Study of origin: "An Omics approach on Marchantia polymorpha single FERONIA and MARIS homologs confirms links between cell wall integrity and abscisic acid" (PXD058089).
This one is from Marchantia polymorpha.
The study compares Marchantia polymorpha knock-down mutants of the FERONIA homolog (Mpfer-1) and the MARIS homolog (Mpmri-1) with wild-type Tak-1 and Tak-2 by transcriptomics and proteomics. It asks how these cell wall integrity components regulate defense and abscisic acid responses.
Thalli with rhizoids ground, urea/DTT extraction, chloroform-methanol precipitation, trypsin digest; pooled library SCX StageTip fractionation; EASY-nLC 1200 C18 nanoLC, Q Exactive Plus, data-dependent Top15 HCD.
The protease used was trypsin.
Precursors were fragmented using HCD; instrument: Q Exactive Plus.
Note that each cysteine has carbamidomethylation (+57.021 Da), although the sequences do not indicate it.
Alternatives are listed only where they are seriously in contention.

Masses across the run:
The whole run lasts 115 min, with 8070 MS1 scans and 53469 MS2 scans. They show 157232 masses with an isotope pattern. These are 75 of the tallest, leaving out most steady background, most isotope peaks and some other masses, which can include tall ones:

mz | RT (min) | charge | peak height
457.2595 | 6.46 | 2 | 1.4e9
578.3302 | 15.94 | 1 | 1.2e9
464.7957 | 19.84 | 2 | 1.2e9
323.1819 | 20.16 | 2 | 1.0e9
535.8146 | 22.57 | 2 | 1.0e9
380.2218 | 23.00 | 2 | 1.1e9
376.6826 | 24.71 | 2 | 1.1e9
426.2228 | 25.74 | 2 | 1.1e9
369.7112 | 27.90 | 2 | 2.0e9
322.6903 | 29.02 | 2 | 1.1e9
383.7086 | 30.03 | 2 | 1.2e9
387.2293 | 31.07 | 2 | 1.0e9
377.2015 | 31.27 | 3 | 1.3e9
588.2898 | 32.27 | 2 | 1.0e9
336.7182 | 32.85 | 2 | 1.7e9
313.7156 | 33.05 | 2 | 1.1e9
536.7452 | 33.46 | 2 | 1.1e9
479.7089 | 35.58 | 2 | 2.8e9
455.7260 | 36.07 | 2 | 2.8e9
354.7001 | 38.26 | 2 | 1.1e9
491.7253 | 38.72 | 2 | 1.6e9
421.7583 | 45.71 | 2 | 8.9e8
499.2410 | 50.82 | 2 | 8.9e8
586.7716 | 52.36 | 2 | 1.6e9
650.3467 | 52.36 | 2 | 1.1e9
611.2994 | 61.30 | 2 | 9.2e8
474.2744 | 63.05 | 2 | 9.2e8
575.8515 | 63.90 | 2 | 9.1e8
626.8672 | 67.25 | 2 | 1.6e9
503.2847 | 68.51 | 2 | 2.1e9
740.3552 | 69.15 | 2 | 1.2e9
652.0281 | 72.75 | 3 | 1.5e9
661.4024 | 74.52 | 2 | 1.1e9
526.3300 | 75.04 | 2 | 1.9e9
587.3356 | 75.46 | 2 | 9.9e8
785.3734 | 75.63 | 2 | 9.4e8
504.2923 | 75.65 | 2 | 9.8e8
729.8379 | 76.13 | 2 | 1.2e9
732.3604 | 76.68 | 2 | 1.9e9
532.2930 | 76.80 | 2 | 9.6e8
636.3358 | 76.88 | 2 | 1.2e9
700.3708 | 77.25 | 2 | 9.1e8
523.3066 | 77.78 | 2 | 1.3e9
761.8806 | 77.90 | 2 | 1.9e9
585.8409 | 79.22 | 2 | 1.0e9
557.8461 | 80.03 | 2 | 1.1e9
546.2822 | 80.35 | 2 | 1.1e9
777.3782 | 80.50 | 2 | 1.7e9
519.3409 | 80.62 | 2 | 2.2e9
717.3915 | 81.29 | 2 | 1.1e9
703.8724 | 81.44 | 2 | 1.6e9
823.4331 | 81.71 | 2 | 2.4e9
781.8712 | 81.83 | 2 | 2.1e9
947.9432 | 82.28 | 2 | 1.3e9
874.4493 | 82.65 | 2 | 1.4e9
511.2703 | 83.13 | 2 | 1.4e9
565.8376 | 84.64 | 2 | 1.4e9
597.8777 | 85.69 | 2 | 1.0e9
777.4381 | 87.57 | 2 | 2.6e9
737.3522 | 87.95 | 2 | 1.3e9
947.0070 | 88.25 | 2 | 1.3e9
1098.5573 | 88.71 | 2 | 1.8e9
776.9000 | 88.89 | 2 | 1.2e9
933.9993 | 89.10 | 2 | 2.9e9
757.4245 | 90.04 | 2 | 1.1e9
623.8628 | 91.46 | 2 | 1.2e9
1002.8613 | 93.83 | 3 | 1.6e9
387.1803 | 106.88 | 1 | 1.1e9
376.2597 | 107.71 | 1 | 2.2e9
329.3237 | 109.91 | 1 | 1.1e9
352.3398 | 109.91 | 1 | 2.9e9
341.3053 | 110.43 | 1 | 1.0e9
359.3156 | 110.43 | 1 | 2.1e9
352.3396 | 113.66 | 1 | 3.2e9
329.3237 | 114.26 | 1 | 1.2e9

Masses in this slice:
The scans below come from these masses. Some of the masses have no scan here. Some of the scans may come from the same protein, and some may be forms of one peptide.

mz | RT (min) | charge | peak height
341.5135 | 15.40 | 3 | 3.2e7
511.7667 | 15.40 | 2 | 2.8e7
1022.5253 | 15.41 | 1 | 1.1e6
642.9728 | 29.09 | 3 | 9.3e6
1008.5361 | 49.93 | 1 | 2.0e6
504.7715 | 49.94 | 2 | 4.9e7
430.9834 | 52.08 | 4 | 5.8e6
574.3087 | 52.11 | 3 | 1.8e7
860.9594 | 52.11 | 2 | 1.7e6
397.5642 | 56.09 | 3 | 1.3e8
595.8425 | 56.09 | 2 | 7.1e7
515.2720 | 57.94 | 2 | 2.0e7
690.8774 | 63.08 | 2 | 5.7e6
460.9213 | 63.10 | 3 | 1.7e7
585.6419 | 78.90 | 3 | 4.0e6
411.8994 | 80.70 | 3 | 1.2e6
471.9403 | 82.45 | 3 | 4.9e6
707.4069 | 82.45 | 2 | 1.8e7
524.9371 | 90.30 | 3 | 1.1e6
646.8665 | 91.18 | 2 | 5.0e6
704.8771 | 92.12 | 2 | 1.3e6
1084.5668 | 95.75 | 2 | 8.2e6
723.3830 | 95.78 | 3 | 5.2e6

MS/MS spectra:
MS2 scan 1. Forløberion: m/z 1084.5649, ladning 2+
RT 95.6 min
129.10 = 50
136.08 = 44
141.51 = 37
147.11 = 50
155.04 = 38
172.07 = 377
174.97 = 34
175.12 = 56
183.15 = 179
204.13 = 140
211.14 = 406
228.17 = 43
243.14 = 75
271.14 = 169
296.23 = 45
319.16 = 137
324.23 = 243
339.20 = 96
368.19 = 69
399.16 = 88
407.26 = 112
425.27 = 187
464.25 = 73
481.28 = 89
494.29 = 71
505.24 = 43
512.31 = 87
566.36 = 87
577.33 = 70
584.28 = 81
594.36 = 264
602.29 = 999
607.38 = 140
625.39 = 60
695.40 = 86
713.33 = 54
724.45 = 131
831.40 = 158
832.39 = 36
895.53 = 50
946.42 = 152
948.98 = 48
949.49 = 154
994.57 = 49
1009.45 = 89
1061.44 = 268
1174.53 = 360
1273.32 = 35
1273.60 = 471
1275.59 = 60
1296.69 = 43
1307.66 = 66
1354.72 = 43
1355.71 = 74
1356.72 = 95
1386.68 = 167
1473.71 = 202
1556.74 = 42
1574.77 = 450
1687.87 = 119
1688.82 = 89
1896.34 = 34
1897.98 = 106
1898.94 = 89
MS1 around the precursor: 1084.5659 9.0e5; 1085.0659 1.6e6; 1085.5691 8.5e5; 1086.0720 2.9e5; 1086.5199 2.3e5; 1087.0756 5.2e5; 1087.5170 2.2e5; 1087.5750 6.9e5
Peptide call: GNVPLITSIVLDDTQPWDGK (very high)
Protein: protein disulfide-isomerase (AXG93_1793s1430, A0A176WGK3)
Assigned peaks:
y1-18: 129.10
y1: 147.11
b2-17: 155.04
b2: 172.07
internal-PL-28: 183.15
y2: 204.13
internal-PL: 211.14
a3: 243.14
b3: 271.14
y3: 319.16
internal-PLI: 324.23
b4: 368.19
internal-PWD: 399.16
internal-PLIT: 425.27
b5-17: 464.25
b5: 481.28
y4: 505.24
internal-PLITS: 512.31
a6: 566.36
b6-17: 577.33
y5-18: 584.28
b6: 594.36
y5: 602.29
internal-PLITSI: 625.39
b7: 695.40
y6-17: 713.33
y7: 831.40
b9: 895.53
y8: 946.42
y17^2: 949.49
y9: 1061.44
y10: 1174.53
y11: 1273.60
y12: 1386.68
y13: 1473.71
y14-18: 1556.74
y14: 1574.77
y15: 1687.87
y17: 1897.98

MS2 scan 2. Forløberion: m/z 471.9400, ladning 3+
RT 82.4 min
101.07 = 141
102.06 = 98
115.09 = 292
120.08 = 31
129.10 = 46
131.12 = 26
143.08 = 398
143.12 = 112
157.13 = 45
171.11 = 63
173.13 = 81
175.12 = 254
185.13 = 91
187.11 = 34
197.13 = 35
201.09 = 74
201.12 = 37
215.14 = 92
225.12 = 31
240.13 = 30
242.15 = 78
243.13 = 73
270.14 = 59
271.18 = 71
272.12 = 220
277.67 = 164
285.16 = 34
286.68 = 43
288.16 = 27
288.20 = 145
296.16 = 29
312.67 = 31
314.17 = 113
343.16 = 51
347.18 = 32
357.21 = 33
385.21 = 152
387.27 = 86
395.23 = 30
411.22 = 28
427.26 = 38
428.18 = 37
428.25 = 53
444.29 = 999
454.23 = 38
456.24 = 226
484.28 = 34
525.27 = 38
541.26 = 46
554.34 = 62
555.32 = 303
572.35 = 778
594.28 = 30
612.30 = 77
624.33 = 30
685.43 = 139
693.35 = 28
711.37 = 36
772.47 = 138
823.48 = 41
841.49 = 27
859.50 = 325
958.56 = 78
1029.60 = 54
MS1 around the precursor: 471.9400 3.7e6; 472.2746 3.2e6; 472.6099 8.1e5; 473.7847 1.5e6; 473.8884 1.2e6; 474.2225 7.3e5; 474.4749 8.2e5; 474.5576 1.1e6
Peptide call: AAELAVSSLQGVLR (very high)
Protein: pyridoxal kinase (AXG93_1130s1260, A0A176VHI0)
Assigned peaks:
Imm-Q: 101.07
Imm-E: 102.06
a2: 115.09
b2: 143.08
internal-AV-28: 143.12
internal-LA-28: 157.13
internal-AV: 171.11
internal-SL-28: 173.13
y1: 175.12
internal-LA: 185.13
internal-VS: 187.11
internal-AE: 201.09
internal-SL: 201.12
internal-EL-28: 215.14
internal-EL-18: 225.12
internal-LQ: 242.15
internal-EL: 243.13
internal-SSL-18: 270.14
y2-17: 271.18
b3: 272.12
internal-QGV: 285.16
y5^2: 286.68
internal-SSL: 288.16
y2: 288.20
internal-AEL-18: 296.16
internal-AEL: 314.17
a4: 357.21
b4: 385.21
y3: 387.27
y4-17: 427.26
a5: 428.25
y4: 444.29
b5: 456.24
y5: 572.35
b7-18: 624.33
y6: 685.43
b8-18: 711.37
y7: 772.47
y8-18: 841.49
y8: 859.50
y9: 958.56
y10: 1029.60

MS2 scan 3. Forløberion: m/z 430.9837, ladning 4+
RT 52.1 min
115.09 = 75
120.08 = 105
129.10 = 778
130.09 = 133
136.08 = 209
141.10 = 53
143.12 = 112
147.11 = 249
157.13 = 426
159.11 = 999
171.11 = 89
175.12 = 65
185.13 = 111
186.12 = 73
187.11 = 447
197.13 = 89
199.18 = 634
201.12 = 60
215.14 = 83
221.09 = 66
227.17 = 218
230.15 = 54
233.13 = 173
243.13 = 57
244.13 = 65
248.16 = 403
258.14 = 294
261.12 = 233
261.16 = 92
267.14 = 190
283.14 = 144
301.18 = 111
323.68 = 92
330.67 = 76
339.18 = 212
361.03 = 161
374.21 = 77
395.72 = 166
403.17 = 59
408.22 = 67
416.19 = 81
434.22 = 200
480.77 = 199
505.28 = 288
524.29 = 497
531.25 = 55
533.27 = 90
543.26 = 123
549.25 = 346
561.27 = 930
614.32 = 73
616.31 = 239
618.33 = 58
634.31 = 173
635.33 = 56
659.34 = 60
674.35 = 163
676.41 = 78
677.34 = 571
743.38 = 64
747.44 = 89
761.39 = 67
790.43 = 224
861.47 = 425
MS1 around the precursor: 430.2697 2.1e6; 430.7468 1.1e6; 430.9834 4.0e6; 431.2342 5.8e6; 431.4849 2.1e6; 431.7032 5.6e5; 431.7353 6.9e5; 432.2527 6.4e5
Peptide call: DGKPYISVAIKDGETK (very high)
Protein: Uncharacterized protein (AXG93_4324s1140, A0A176VZV9)
Assigned peaks:
y1-18: 129.10
y1-17: 130.09
Imm-Y: 136.08
internal-VA-28: 143.12
y1: 147.11
internal-AI-28: 157.13
internal-SV-28: 159.11
internal-VA: 171.11
internal-AI: 185.13
internal-GK: 186.12
internal-SV: 187.11
internal-IS: 201.12
y2-18: 230.15
internal-PY-28: 233.13
internal-KD: 244.13
y2: 248.16
internal-SVA: 258.14
internal-PY: 261.12
b3-18: 283.14
y6-17^2: 330.67
y6^2: 339.18
internal-PYI: 374.21
y7^2: 395.72
y4: 434.22
y9^2: 480.77
y10^2: 524.29
a5: 533.27
b5-18: 543.26
y5: 549.25
b5: 561.27
b6: 674.35
y6: 677.34
b7-18: 743.38
b7: 761.39
y7: 790.43
y8: 861.47

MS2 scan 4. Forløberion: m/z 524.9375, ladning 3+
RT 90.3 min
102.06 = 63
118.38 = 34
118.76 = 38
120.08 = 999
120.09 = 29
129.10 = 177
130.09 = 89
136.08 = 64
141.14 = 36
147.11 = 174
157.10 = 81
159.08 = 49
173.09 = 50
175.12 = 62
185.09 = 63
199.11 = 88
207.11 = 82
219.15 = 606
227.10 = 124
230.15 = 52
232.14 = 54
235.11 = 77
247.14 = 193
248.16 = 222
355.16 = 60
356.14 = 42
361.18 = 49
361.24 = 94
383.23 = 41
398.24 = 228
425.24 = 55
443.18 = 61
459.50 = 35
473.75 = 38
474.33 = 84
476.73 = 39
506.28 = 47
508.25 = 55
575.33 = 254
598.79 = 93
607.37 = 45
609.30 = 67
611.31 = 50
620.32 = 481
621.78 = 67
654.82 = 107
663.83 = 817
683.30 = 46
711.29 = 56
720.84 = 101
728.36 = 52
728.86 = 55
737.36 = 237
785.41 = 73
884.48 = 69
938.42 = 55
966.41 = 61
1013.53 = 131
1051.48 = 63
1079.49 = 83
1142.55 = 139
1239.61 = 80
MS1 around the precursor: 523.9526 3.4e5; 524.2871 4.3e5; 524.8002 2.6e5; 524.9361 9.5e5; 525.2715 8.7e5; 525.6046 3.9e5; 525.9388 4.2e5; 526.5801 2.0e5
Peptide call: VFSPEEVSAMILTK with a sodium ion in place of a proton (+21.982 Da) (unlocalised) (high)
Protein: Uncharacterized protein (AXG93_4324s1140, A0A176VZV9)
Assigned peaks:
Imm-E: 102.06
Imm-F: 120.08
y1-18: 129.10
y1-17: 130.09
y1: 147.11
internal-SP-28: 157.10
internal-SA: 159.08
internal-SP: 185.09
internal-PE-28: 199.11
internal-FS-28: 207.11
a2: 219.15
internal-PE: 227.10
y2-18: 230.15
internal-FS: 235.11
b2: 247.14
y2: 248.16
y3: 361.24
y4: 474.33
y11-18^2: 611.31
y11^2: 620.32
y12-18^2: 654.82
y12^2: 663.83
b6: 711.29
y13-18^2: 728.36
y13-17^2: 728.86
y13^2: 737.36
y9: 1013.53
y11: 1239.61

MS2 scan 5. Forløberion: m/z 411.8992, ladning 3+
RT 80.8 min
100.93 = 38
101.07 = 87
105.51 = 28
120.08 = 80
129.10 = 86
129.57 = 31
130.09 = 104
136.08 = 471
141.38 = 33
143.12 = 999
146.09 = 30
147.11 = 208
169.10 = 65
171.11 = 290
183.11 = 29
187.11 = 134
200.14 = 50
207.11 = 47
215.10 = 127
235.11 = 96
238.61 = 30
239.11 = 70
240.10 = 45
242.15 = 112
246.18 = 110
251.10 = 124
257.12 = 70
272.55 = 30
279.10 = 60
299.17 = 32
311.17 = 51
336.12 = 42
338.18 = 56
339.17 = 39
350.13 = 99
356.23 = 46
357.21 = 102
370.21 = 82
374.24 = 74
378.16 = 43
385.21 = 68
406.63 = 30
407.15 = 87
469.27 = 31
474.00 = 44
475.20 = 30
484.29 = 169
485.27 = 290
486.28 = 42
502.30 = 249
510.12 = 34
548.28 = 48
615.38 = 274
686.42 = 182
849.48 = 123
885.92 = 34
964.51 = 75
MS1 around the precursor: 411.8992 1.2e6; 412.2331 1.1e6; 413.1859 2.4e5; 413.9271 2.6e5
Peptide call: GIVDYALQQVK (very high)
Protein: protein disulfide-isomerase (AXG93_1793s1430, A0A176WGK3)
Assigned peaks:
Imm-Q: 101.07
y1-18: 129.10
y1-17: 130.09
Imm-Y: 136.08
a2: 143.12
y1: 147.11
b2: 171.11
internal-VD-28: 187.11
internal-YA-28: 207.11
internal-VD: 215.10
internal-YA: 235.11
internal-LQ: 242.15
y2: 246.18
internal-DY-28: 251.10
internal-QQ: 257.12
internal-DY: 279.10
internal-DYA: 350.13
y3-18: 356.23
y3-17: 357.21
internal-LQQ: 370.21
y3: 374.24
internal-VDY: 378.16
b4: 385.21
y4-18: 484.29
y4-17: 485.27
y4: 502.30
b5: 548.28
y5: 615.38
y6: 686.42
y7: 849.48
y8: 964.51

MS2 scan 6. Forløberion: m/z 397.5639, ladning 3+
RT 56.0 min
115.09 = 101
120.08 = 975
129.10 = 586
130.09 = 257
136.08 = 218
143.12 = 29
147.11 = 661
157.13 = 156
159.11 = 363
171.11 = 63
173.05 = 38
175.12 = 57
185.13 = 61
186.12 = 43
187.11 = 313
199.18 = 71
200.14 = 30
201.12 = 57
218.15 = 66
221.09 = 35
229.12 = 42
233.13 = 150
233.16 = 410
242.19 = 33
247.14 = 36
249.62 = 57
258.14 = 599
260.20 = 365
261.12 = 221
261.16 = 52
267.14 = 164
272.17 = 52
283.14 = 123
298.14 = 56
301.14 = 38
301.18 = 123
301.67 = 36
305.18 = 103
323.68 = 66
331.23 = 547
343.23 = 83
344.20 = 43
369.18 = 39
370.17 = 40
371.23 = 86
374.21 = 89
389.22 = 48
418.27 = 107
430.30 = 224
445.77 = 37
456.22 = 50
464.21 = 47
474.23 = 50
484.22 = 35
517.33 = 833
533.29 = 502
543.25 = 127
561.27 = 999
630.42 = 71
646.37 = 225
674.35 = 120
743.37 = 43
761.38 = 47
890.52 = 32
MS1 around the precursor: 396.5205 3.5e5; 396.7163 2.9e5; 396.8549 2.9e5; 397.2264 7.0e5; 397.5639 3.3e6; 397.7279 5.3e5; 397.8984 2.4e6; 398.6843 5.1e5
Compared with scan 3, this peptide measures about 530.24 Da lighter. Recurring here: scan 3's b5, b6, b7 and y1. Shifted by that mass: scan 3's y7 to 260.20 (y2 here), y8 to 331.23 (y3 here).
Peptide call: DGKPYISVAIK (very high)
Protein: Uncharacterized protein (AXG93_4324s1140, A0A176VZV9)
Assigned peaks:
y1-18: 129.10
y1-17: 130.09
Imm-Y: 136.08
internal-VA-28: 143.12
y1: 147.11
internal-AI-28: 157.13
internal-SV-28: 159.11
internal-VA: 171.11
b2: 173.05
internal-AI: 185.13
internal-GK: 186.12
internal-SV: 187.11
internal-IS: 201.12
internal-PY-28: 233.13
y2-18: 242.19
internal-SVA: 258.14
y2: 260.20
internal-PY: 261.12
b3-18: 283.14
y3: 331.23
internal-ISVA: 371.23
internal-PYI: 374.21
internal-KPY: 389.22
y4: 430.30
y8^2: 445.77
y5: 517.33
b5-18: 543.25
b5: 561.27
y6: 630.42
b6: 674.35
b7-18: 743.37
b7: 761.38
y8: 890.52

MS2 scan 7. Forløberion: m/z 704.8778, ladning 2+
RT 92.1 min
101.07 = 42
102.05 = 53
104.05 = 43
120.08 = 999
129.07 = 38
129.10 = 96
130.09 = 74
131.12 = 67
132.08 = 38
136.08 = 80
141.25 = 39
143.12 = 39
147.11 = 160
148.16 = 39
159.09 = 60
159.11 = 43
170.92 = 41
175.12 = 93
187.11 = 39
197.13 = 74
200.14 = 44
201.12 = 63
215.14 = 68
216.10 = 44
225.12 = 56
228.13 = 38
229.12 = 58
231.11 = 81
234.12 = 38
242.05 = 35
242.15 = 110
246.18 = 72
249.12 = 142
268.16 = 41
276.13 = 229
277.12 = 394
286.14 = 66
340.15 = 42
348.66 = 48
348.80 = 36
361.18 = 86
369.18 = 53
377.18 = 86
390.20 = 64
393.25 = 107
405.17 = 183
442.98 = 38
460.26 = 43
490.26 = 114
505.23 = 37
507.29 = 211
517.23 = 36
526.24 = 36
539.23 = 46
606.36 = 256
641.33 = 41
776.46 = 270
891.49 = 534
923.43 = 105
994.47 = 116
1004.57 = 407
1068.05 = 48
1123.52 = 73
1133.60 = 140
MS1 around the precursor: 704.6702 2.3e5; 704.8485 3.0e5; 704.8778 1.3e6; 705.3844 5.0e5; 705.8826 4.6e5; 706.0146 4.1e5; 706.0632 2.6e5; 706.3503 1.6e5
Peptide call: GAFELDAVVNFVK (very high)
Protein: protein disulfide-isomerase (AXG93_1793s1430, A0A176WGK3)
Assigned peaks:
a2: 101.07
Imm-E: 102.05
Imm-F: 120.08
b2: 129.07
y1-18: 129.10
y1-17: 130.09
y1: 147.11
internal-LD-28: 201.12
internal-LD: 229.12
y2: 246.18
internal-FE-28: 249.12
b3: 276.13
internal-FE: 277.12
internal-DAV: 286.14
internal-VNF: 361.18
a4: 377.18
internal-FEL: 390.20
y3: 393.25
b4: 405.17
internal-VVNF: 460.26
y4-17: 490.26
internal-FELD: 505.23
y4: 507.29
y5: 606.36
y7: 776.46
y8: 891.49
y9: 1004.57
y10: 1133.60

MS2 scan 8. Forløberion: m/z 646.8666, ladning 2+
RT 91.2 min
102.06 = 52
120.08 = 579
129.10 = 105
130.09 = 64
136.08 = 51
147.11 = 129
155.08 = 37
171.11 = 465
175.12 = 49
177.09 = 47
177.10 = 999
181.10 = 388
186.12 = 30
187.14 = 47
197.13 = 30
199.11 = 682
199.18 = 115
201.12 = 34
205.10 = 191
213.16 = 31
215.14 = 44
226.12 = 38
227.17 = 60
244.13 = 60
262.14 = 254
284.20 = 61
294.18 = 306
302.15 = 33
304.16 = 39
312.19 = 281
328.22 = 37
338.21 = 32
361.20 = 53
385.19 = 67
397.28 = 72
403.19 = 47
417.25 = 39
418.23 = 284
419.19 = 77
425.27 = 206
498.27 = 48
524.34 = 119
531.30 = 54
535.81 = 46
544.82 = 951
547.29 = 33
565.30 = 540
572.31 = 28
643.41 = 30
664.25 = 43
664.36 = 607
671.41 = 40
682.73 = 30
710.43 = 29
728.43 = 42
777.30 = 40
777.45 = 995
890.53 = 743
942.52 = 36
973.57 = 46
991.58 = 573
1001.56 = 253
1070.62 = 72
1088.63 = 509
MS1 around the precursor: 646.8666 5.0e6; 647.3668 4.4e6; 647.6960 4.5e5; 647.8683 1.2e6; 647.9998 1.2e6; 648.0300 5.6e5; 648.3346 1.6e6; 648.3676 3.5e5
Peptide call: GFPTILVFGVDK (very high)
Protein: protein disulfide-isomerase (AXG93_1793s1430, A0A176WGK3)
Assigned peaks:
Imm-F: 120.08
y1-18: 129.10
y1-17: 130.09
y1: 147.11
internal-PT-28: 171.11
a2: 177.10
internal-PT-18: 181.10
internal-TI-28: 187.14
internal-TI-18: 197.13
internal-PT: 199.11
internal-IL-28: 199.18
b2: 205.10
internal-LV: 213.16
internal-TI: 215.14
internal-IL: 227.17
y2-18: 244.13
y2: 262.14
internal-PTI-18: 294.18
b3: 302.15
internal-VFG: 304.16
internal-PTI: 312.19
internal-TIL: 328.22
y3: 361.20
b4-18: 385.19
b4: 403.19
internal-LVFG: 417.25
y4: 418.23
internal-FGVD: 419.19
internal-PTIL: 425.27
b5-18: 498.27
internal-PTILV: 524.34
y10-18^2: 535.81
y10^2: 544.82
y5-18: 547.29
y5: 565.30
y6: 664.36
internal-PTILVF: 671.41
b7-18: 710.43
b7: 728.43
y7: 777.45
y8: 890.53
y9-18: 973.57
y9: 991.58
y10-18: 1070.62
y10: 1088.63

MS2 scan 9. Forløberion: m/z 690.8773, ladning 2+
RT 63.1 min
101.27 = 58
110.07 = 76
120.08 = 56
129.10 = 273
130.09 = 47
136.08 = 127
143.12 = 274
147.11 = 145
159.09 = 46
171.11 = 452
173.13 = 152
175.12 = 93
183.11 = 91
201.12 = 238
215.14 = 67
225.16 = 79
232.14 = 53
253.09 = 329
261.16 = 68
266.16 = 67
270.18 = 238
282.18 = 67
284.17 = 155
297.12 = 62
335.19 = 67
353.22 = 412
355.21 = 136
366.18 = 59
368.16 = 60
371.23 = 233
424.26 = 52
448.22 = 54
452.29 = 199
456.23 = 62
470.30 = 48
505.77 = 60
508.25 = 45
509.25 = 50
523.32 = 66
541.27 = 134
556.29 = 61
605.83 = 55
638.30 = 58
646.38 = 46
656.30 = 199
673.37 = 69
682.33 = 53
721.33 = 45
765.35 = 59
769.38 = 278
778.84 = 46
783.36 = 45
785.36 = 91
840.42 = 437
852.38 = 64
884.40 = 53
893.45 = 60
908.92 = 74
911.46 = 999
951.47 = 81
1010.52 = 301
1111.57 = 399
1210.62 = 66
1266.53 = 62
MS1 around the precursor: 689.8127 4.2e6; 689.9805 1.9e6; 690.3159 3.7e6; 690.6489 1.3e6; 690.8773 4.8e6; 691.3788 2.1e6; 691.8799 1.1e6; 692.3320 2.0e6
Peptide call: GIVTVAALDADAHK (very high)
Protein: protein disulfide-isomerase (AXG93_1793s1430, A0A176WGK3)
Assigned peaks:
Imm-H: 110.07
y1-18: 129.10
y1-17: 130.09
a2: 143.12
y1: 147.11
b2: 171.11
internal-VT-28: 173.13
internal-VT-18: 183.11
internal-VT: 201.12
y2-18: 266.16
b3: 270.18
y2: 284.17
b4-18: 353.22
y3: 355.21
b4: 371.23
b5-18: 452.29
y9^2: 456.23
b5: 470.30
y10^2: 505.77
b6-18: 523.32
y5: 541.27
y11^2: 556.29
y12^2: 605.83
y6: 656.30
y7: 769.38
y8: 840.42
y9-18: 893.45
y9: 911.46
y10: 1010.52
y11: 1111.57

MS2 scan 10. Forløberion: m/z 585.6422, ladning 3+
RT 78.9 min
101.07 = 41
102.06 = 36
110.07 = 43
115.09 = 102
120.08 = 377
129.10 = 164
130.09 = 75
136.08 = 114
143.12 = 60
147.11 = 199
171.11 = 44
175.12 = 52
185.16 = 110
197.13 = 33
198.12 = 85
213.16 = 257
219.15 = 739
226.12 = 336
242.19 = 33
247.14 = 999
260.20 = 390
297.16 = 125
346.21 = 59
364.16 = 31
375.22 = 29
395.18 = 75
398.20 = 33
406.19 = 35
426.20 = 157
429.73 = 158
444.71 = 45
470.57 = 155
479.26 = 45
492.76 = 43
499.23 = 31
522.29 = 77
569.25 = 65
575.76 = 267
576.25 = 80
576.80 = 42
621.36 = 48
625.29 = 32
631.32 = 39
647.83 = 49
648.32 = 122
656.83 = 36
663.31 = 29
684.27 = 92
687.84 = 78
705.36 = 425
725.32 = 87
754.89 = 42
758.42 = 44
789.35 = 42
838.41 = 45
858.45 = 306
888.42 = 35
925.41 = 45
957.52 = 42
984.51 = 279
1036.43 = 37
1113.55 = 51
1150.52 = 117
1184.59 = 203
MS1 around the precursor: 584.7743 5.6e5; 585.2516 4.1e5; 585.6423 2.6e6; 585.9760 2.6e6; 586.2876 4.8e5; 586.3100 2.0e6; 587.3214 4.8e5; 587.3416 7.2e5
Peptide call: VFVPQAEPEHVFDIK (very high)
Protein: Pentacotripeptide-repeat region of PRORP domain-containing protein (AXG93_154s1570, A0A176VJV0)
Assigned peaks:
Imm-Q: 101.07
Imm-E: 102.06
Imm-H: 110.07
Imm-F: 120.08
y1-18: 129.10
y1-17: 130.09
y1: 147.11
internal-VP: 197.13
internal-PQ-28: 198.12
a2: 219.15
internal-PQ: 226.12
y2-18: 242.19
b2: 247.14
y2: 260.20
internal-PQA: 297.16
b3: 346.21
internal-PEH: 364.16
y3: 375.22
internal-PQAE: 426.20
y12^3: 470.57
y8^2: 492.76
internal-HVFD: 499.23
y4: 522.29
y5: 621.36
y11-18^2: 647.83
y11-17^2: 648.32
y11^2: 656.83
y12^2: 705.36
internal-PEHVFD: 725.32
y13^2: 754.89
y6: 758.42
y8: 984.51
y9: 1113.55
y10: 1184.59

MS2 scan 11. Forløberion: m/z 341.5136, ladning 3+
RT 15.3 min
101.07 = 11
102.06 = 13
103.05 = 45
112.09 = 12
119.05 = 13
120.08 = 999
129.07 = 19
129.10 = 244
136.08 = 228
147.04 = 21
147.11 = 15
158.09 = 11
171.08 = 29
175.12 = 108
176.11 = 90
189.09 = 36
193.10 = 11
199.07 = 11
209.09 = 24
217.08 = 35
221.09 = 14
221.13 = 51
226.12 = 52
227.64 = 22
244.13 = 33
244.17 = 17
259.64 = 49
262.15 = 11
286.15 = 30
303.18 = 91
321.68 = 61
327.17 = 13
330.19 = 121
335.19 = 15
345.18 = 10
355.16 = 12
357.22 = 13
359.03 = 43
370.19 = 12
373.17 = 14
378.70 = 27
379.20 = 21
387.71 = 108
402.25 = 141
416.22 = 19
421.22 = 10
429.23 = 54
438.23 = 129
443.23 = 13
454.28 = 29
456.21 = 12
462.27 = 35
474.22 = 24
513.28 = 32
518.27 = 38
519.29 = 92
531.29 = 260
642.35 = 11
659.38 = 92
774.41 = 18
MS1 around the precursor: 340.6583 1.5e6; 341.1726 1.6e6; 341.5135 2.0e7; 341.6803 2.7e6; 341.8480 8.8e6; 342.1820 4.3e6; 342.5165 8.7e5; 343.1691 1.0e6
Peptide call: FTDKEVQR (very high)
Protein: Uncharacterized protein (AXG93_4324s1140, A0A176VZV9)
Assigned peaks:
Imm-Q: 101.07
Imm-E: 102.06
Imm-R-17: 112.09
Imm-F: 120.08
y1-17: 158.09
y1: 175.12
internal-TD-28: 189.09
internal-TD-18: 199.07
internal-TD: 217.08
a2: 221.13
internal-DK: 244.13
y2-17: 286.15
y2: 303.18
y5-17^2: 321.68
internal-TDK-18: 327.17
y5^2: 330.19
internal-TDK: 345.18
internal-DKE-18: 355.16
internal-DKE: 373.17
y6-18^2: 378.70
y6-17^2: 379.20
y6^2: 387.71
y3: 402.25
y7-18^2: 429.23
y7^2: 438.23
internal-TDKE: 474.22
y4-18: 513.28
y4: 531.29
y5-17: 642.35
y5: 659.38
y6: 774.41

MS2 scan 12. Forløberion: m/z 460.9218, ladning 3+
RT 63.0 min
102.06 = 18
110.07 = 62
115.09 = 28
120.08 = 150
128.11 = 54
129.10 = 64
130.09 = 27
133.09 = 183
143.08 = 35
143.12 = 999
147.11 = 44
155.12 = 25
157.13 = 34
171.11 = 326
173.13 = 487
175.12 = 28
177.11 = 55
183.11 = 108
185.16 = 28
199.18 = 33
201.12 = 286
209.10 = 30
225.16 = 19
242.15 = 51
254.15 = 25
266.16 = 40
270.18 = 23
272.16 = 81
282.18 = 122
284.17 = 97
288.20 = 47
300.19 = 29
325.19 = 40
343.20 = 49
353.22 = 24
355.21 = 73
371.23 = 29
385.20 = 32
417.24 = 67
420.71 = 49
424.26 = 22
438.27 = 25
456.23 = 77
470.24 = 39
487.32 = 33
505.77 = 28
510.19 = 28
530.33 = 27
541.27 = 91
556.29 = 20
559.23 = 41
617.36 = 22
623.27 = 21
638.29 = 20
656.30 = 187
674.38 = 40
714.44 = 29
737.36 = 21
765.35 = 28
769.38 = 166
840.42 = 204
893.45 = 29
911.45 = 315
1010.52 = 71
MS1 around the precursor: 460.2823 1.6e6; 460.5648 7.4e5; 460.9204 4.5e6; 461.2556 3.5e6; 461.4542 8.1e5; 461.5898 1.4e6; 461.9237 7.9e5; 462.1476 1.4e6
The same neutral mass as scan 9, in a different charge state and at about the same time. Recurring here: scan 9's y6, y7, y8, y9, y9^2, y10, y10^2 and y11^2.
Peptide call: GIVTVAALDADAHK (very high)
Protein: protein disulfide-isomerase (AXG93_1793s1430, A0A176WGK3)
Assigned peaks:
Imm-H: 110.07
internal-AA-28: 115.09
y1-18: 129.10
y1-17: 130.09
internal-AA: 143.08
a2: 143.12
y1: 147.11
b2: 171.11
internal-VT-28: 173.13
internal-VT-18: 183.11
internal-VT: 201.12
internal-AH: 209.10
internal-VAA: 242.15
internal-TVA-18: 254.15
y2-18: 266.16
b3: 270.18
internal-TVA: 272.16
internal-VTV-18: 282.18
y2: 284.17
internal-VTV: 300.19
internal-TVAA: 343.20
b4-18: 353.22
y3: 355.21
b4: 371.23
y7^2: 385.20
y8^2: 420.71
y9^2: 456.23
y4: 470.24
y10^2: 505.77
y5: 541.27
y11^2: 556.29
y6-18: 638.29
y6: 656.30
y7: 769.38
y8: 840.42
y9-18: 893.45
y9: 911.45
y10: 1010.52

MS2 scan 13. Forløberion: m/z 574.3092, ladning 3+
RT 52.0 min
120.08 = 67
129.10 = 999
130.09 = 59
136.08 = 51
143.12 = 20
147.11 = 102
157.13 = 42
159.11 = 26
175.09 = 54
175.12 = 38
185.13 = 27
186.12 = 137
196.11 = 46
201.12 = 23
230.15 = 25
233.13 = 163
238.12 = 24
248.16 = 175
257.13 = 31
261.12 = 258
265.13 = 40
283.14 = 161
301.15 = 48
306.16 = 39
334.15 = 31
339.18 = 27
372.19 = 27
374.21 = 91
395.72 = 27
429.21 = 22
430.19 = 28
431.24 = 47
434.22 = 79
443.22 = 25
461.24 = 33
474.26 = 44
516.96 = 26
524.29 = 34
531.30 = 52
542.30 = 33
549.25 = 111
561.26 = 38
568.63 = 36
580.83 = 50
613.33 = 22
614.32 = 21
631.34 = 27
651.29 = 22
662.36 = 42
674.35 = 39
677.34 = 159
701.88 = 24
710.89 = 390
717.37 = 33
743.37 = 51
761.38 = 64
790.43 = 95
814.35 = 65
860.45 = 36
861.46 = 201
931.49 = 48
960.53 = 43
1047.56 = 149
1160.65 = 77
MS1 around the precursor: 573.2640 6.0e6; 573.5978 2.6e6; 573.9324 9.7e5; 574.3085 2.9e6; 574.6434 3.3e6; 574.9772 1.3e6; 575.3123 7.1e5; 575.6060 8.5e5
The same neutral mass as scan 3, in a different charge state and at about the same time. Shared peaks include that scan's y4, y5, y6, y6^2, y7, y7^2, y8 and y10^2.
Peptide call: DGKPYISVAIKDGETK (very high)
Protein: Uncharacterized protein (AXG93_4324s1140, A0A176VZV9)
Assigned peaks:
y1-18: 129.10
y1-17: 130.09
Imm-Y: 136.08
y1: 147.11
internal-AI-28: 157.13
internal-AI: 185.13
internal-GK: 186.12
internal-IS: 201.12
y2-18: 230.15
internal-PY-28: 233.13
y2: 248.16
internal-PY: 261.12
b3-18: 283.14
b3: 301.15
y6^2: 339.18
b7-18^2: 372.19
internal-PYI: 374.21
y7^2: 395.72
internal-KDGE: 430.19
y8^2: 431.24
y4: 434.22
internal-PYIS: 461.24
y13^3: 474.26
y14^3: 516.96
y10^2: 524.29
y5: 549.25
b5: 561.26
p-17^3: 568.63
y11^2: 580.83
internal-PYISVA: 631.34
y12^2: 662.36
b6: 674.35
y6: 677.34
y13-18^2: 701.88
y13^2: 710.89
b7-18: 743.37
b7: 761.38
y7: 790.43
b8: 860.45
y8: 861.46
b9: 931.49
y9: 960.53
y10: 1047.56
y11: 1160.65

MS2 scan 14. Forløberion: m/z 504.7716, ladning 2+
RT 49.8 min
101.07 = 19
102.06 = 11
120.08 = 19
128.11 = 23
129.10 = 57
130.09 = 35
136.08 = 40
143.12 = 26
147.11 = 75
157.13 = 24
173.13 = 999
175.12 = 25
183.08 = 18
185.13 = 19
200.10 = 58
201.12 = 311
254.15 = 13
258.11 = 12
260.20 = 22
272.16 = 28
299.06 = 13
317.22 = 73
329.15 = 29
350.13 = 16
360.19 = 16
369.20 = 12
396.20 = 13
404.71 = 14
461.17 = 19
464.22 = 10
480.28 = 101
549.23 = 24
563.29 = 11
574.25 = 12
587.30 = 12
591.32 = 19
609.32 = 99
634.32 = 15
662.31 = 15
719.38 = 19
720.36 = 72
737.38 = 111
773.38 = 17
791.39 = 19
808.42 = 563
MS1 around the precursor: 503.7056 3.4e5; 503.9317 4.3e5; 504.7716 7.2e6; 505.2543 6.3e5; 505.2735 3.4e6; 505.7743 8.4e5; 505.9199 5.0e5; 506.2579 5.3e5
Peptide call: SLAQEYGIK (very high)
Protein: protein disulfide-isomerase (AXG93_1793s1430, A0A176WGK3)
Assigned peaks:
Imm-Q: 101.07
Imm-E: 102.06
y1-18: 129.10
y1-17: 130.09
Imm-Y: 136.08
y1: 147.11
internal-LA-28: 157.13
a2: 173.13
internal-LA: 185.13
internal-AQ: 200.10
b2: 201.12
b3-18: 254.15
internal-QE: 258.11
y2: 260.20
b3: 272.16
y3: 317.22
internal-AQE: 329.15
internal-EYG: 350.13
y6-18^2: 360.19
y6^2: 369.20
y7-17^2: 396.20
y7^2: 404.71
y4: 480.28
y5-18: 591.32
y5: 609.32
y6-18: 719.38
y6-17: 720.36
y6: 737.38
y7-17: 791.39
y7: 808.42

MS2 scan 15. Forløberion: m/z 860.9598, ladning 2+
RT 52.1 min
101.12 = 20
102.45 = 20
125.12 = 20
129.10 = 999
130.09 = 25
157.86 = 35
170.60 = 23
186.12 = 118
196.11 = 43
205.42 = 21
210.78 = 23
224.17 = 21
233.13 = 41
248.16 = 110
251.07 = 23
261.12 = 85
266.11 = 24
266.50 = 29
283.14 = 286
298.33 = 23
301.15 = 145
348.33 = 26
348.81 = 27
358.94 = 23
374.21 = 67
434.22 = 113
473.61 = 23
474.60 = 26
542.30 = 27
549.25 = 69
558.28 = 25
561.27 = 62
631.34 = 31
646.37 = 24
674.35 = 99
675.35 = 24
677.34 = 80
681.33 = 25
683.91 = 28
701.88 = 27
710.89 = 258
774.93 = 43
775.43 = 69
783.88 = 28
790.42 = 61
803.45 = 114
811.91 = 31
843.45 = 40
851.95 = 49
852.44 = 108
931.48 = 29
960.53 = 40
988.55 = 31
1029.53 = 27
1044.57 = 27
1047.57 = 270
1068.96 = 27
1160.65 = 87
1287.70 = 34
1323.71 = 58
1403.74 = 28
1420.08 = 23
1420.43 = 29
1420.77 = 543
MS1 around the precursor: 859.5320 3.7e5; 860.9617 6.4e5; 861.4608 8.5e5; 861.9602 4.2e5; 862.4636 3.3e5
Same neutral mass as scan 3, at another charge and at about the same time. Shared peaks include that scan's b5, b6, y2, y4, y5, y6 and y7.
Peptide call: DGKPYISVAIKDGETK (very high)
Protein: Uncharacterized protein (AXG93_4324s1140, A0A176VZV9)
Assigned peaks:
y1-18: 129.10
y1-17: 130.09
internal-GK: 186.12
internal-PY-28: 233.13
y2: 248.16
internal-PY: 261.12
b3-18: 283.14
b3: 301.15
internal-PYI: 374.21
y4: 434.22
y5: 549.25
b5: 561.27
internal-PYISVA: 631.34
b6: 674.35
y6: 677.34
y13-18^2: 701.88
y13^2: 710.89
y14^2: 774.93
y14^2 13C: 775.43
y7: 790.42
y15^2: 803.45
y8-18: 843.45
p-18^2: 851.95
p-17^2: 852.44
b9: 931.48
y9: 960.53
b10: 1044.57
y10: 1047.57
y11: 1160.65
b12: 1287.70
y12: 1323.71
y13-17: 1403.74
y13: 1420.77

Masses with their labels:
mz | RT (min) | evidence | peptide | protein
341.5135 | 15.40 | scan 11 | FTDKEVQR | Uncharacterized protein (A0A176VZV9)
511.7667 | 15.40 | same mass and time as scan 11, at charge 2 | FTDKEVQR | Uncharacterized protein (A0A176VZV9)
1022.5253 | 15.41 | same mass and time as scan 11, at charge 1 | FTDKEVQR | Uncharacterized protein (A0A176VZV9)
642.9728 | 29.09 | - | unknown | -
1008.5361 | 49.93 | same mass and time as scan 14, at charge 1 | SLAQEYGIK | protein disulfide-isomerase (A0A176WGK3)
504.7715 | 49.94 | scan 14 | SLAQEYGIK | protein disulfide-isomerase (A0A176WGK3)
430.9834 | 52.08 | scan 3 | DGKPYISVAIKDGETK | Uncharacterized protein (A0A176VZV9)
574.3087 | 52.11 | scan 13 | DGKPYISVAIKDGETK | Uncharacterized protein (A0A176VZV9)
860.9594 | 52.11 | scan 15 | DGKPYISVAIKDGETK | Uncharacterized protein (A0A176VZV9)
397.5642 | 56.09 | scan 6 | DGKPYISVAIK | Uncharacterized protein (A0A176VZV9)
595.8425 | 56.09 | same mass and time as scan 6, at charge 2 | DGKPYISVAIK | Uncharacterized protein (A0A176VZV9)
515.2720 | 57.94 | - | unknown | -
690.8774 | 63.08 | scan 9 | GIVTVAALDADAHK | protein disulfide-isomerase (A0A176WGK3)
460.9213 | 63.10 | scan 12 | GIVTVAALDADAHK | protein disulfide-isomerase (A0A176WGK3)
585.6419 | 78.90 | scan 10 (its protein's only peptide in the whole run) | VFVPQAEPEHVFDIK | Pentacotripeptide-repeat region of PRORP domain-containing protein (A0A176VJV0) (rests on one peptide)
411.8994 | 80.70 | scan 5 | GIVDYALQQVK | protein disulfide-isomerase (A0A176WGK3)
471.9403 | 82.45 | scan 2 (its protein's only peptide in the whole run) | AAELAVSSLQGVLR | pyridoxal kinase (A0A176VHI0) (rests on one peptide)
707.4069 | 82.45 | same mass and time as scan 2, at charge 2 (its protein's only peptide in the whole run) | AAELAVSSLQGVLR | pyridoxal kinase (A0A176VHI0) (rests on one peptide)
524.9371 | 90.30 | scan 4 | VFSPEEVSAMILTK, carrying a sodium ion in place of a proton (+21.982 Da) at an undetermined site | Uncharacterized protein (A0A176VZV9)
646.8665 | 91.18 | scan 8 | GFPTILVFGVDK | protein disulfide-isomerase (A0A176WGK3)
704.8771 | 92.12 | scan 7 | GAFELDAVVNFVK | protein disulfide-isomerase (A0A176WGK3)
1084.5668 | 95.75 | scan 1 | GNVPLITSIVLDDTQPWDGK | protein disulfide-isomerase (A0A176WGK3)
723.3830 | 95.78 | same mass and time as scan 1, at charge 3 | GNVPLITSIVLDDTQPWDGK | protein disulfide-isomerase (A0A176WGK3)

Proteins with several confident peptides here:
- Scans 1, 5, 7, 8, 9, 12 and 14: 6 peptides of protein disulfide-isomerase (AXG93_1793s1430, A0A176WGK3). These scans cover residues 80-102, 127-137, 230-241, 367-379 and 387-406 of its 431 residues.
- Scans 3, 4, 6, 11, 13 and 15: 4 peptides of Uncharacterized protein (AXG93_4324s1140, A0A176VZV9). These scans cover residues 104-111 and 124-153 of its 659 residues.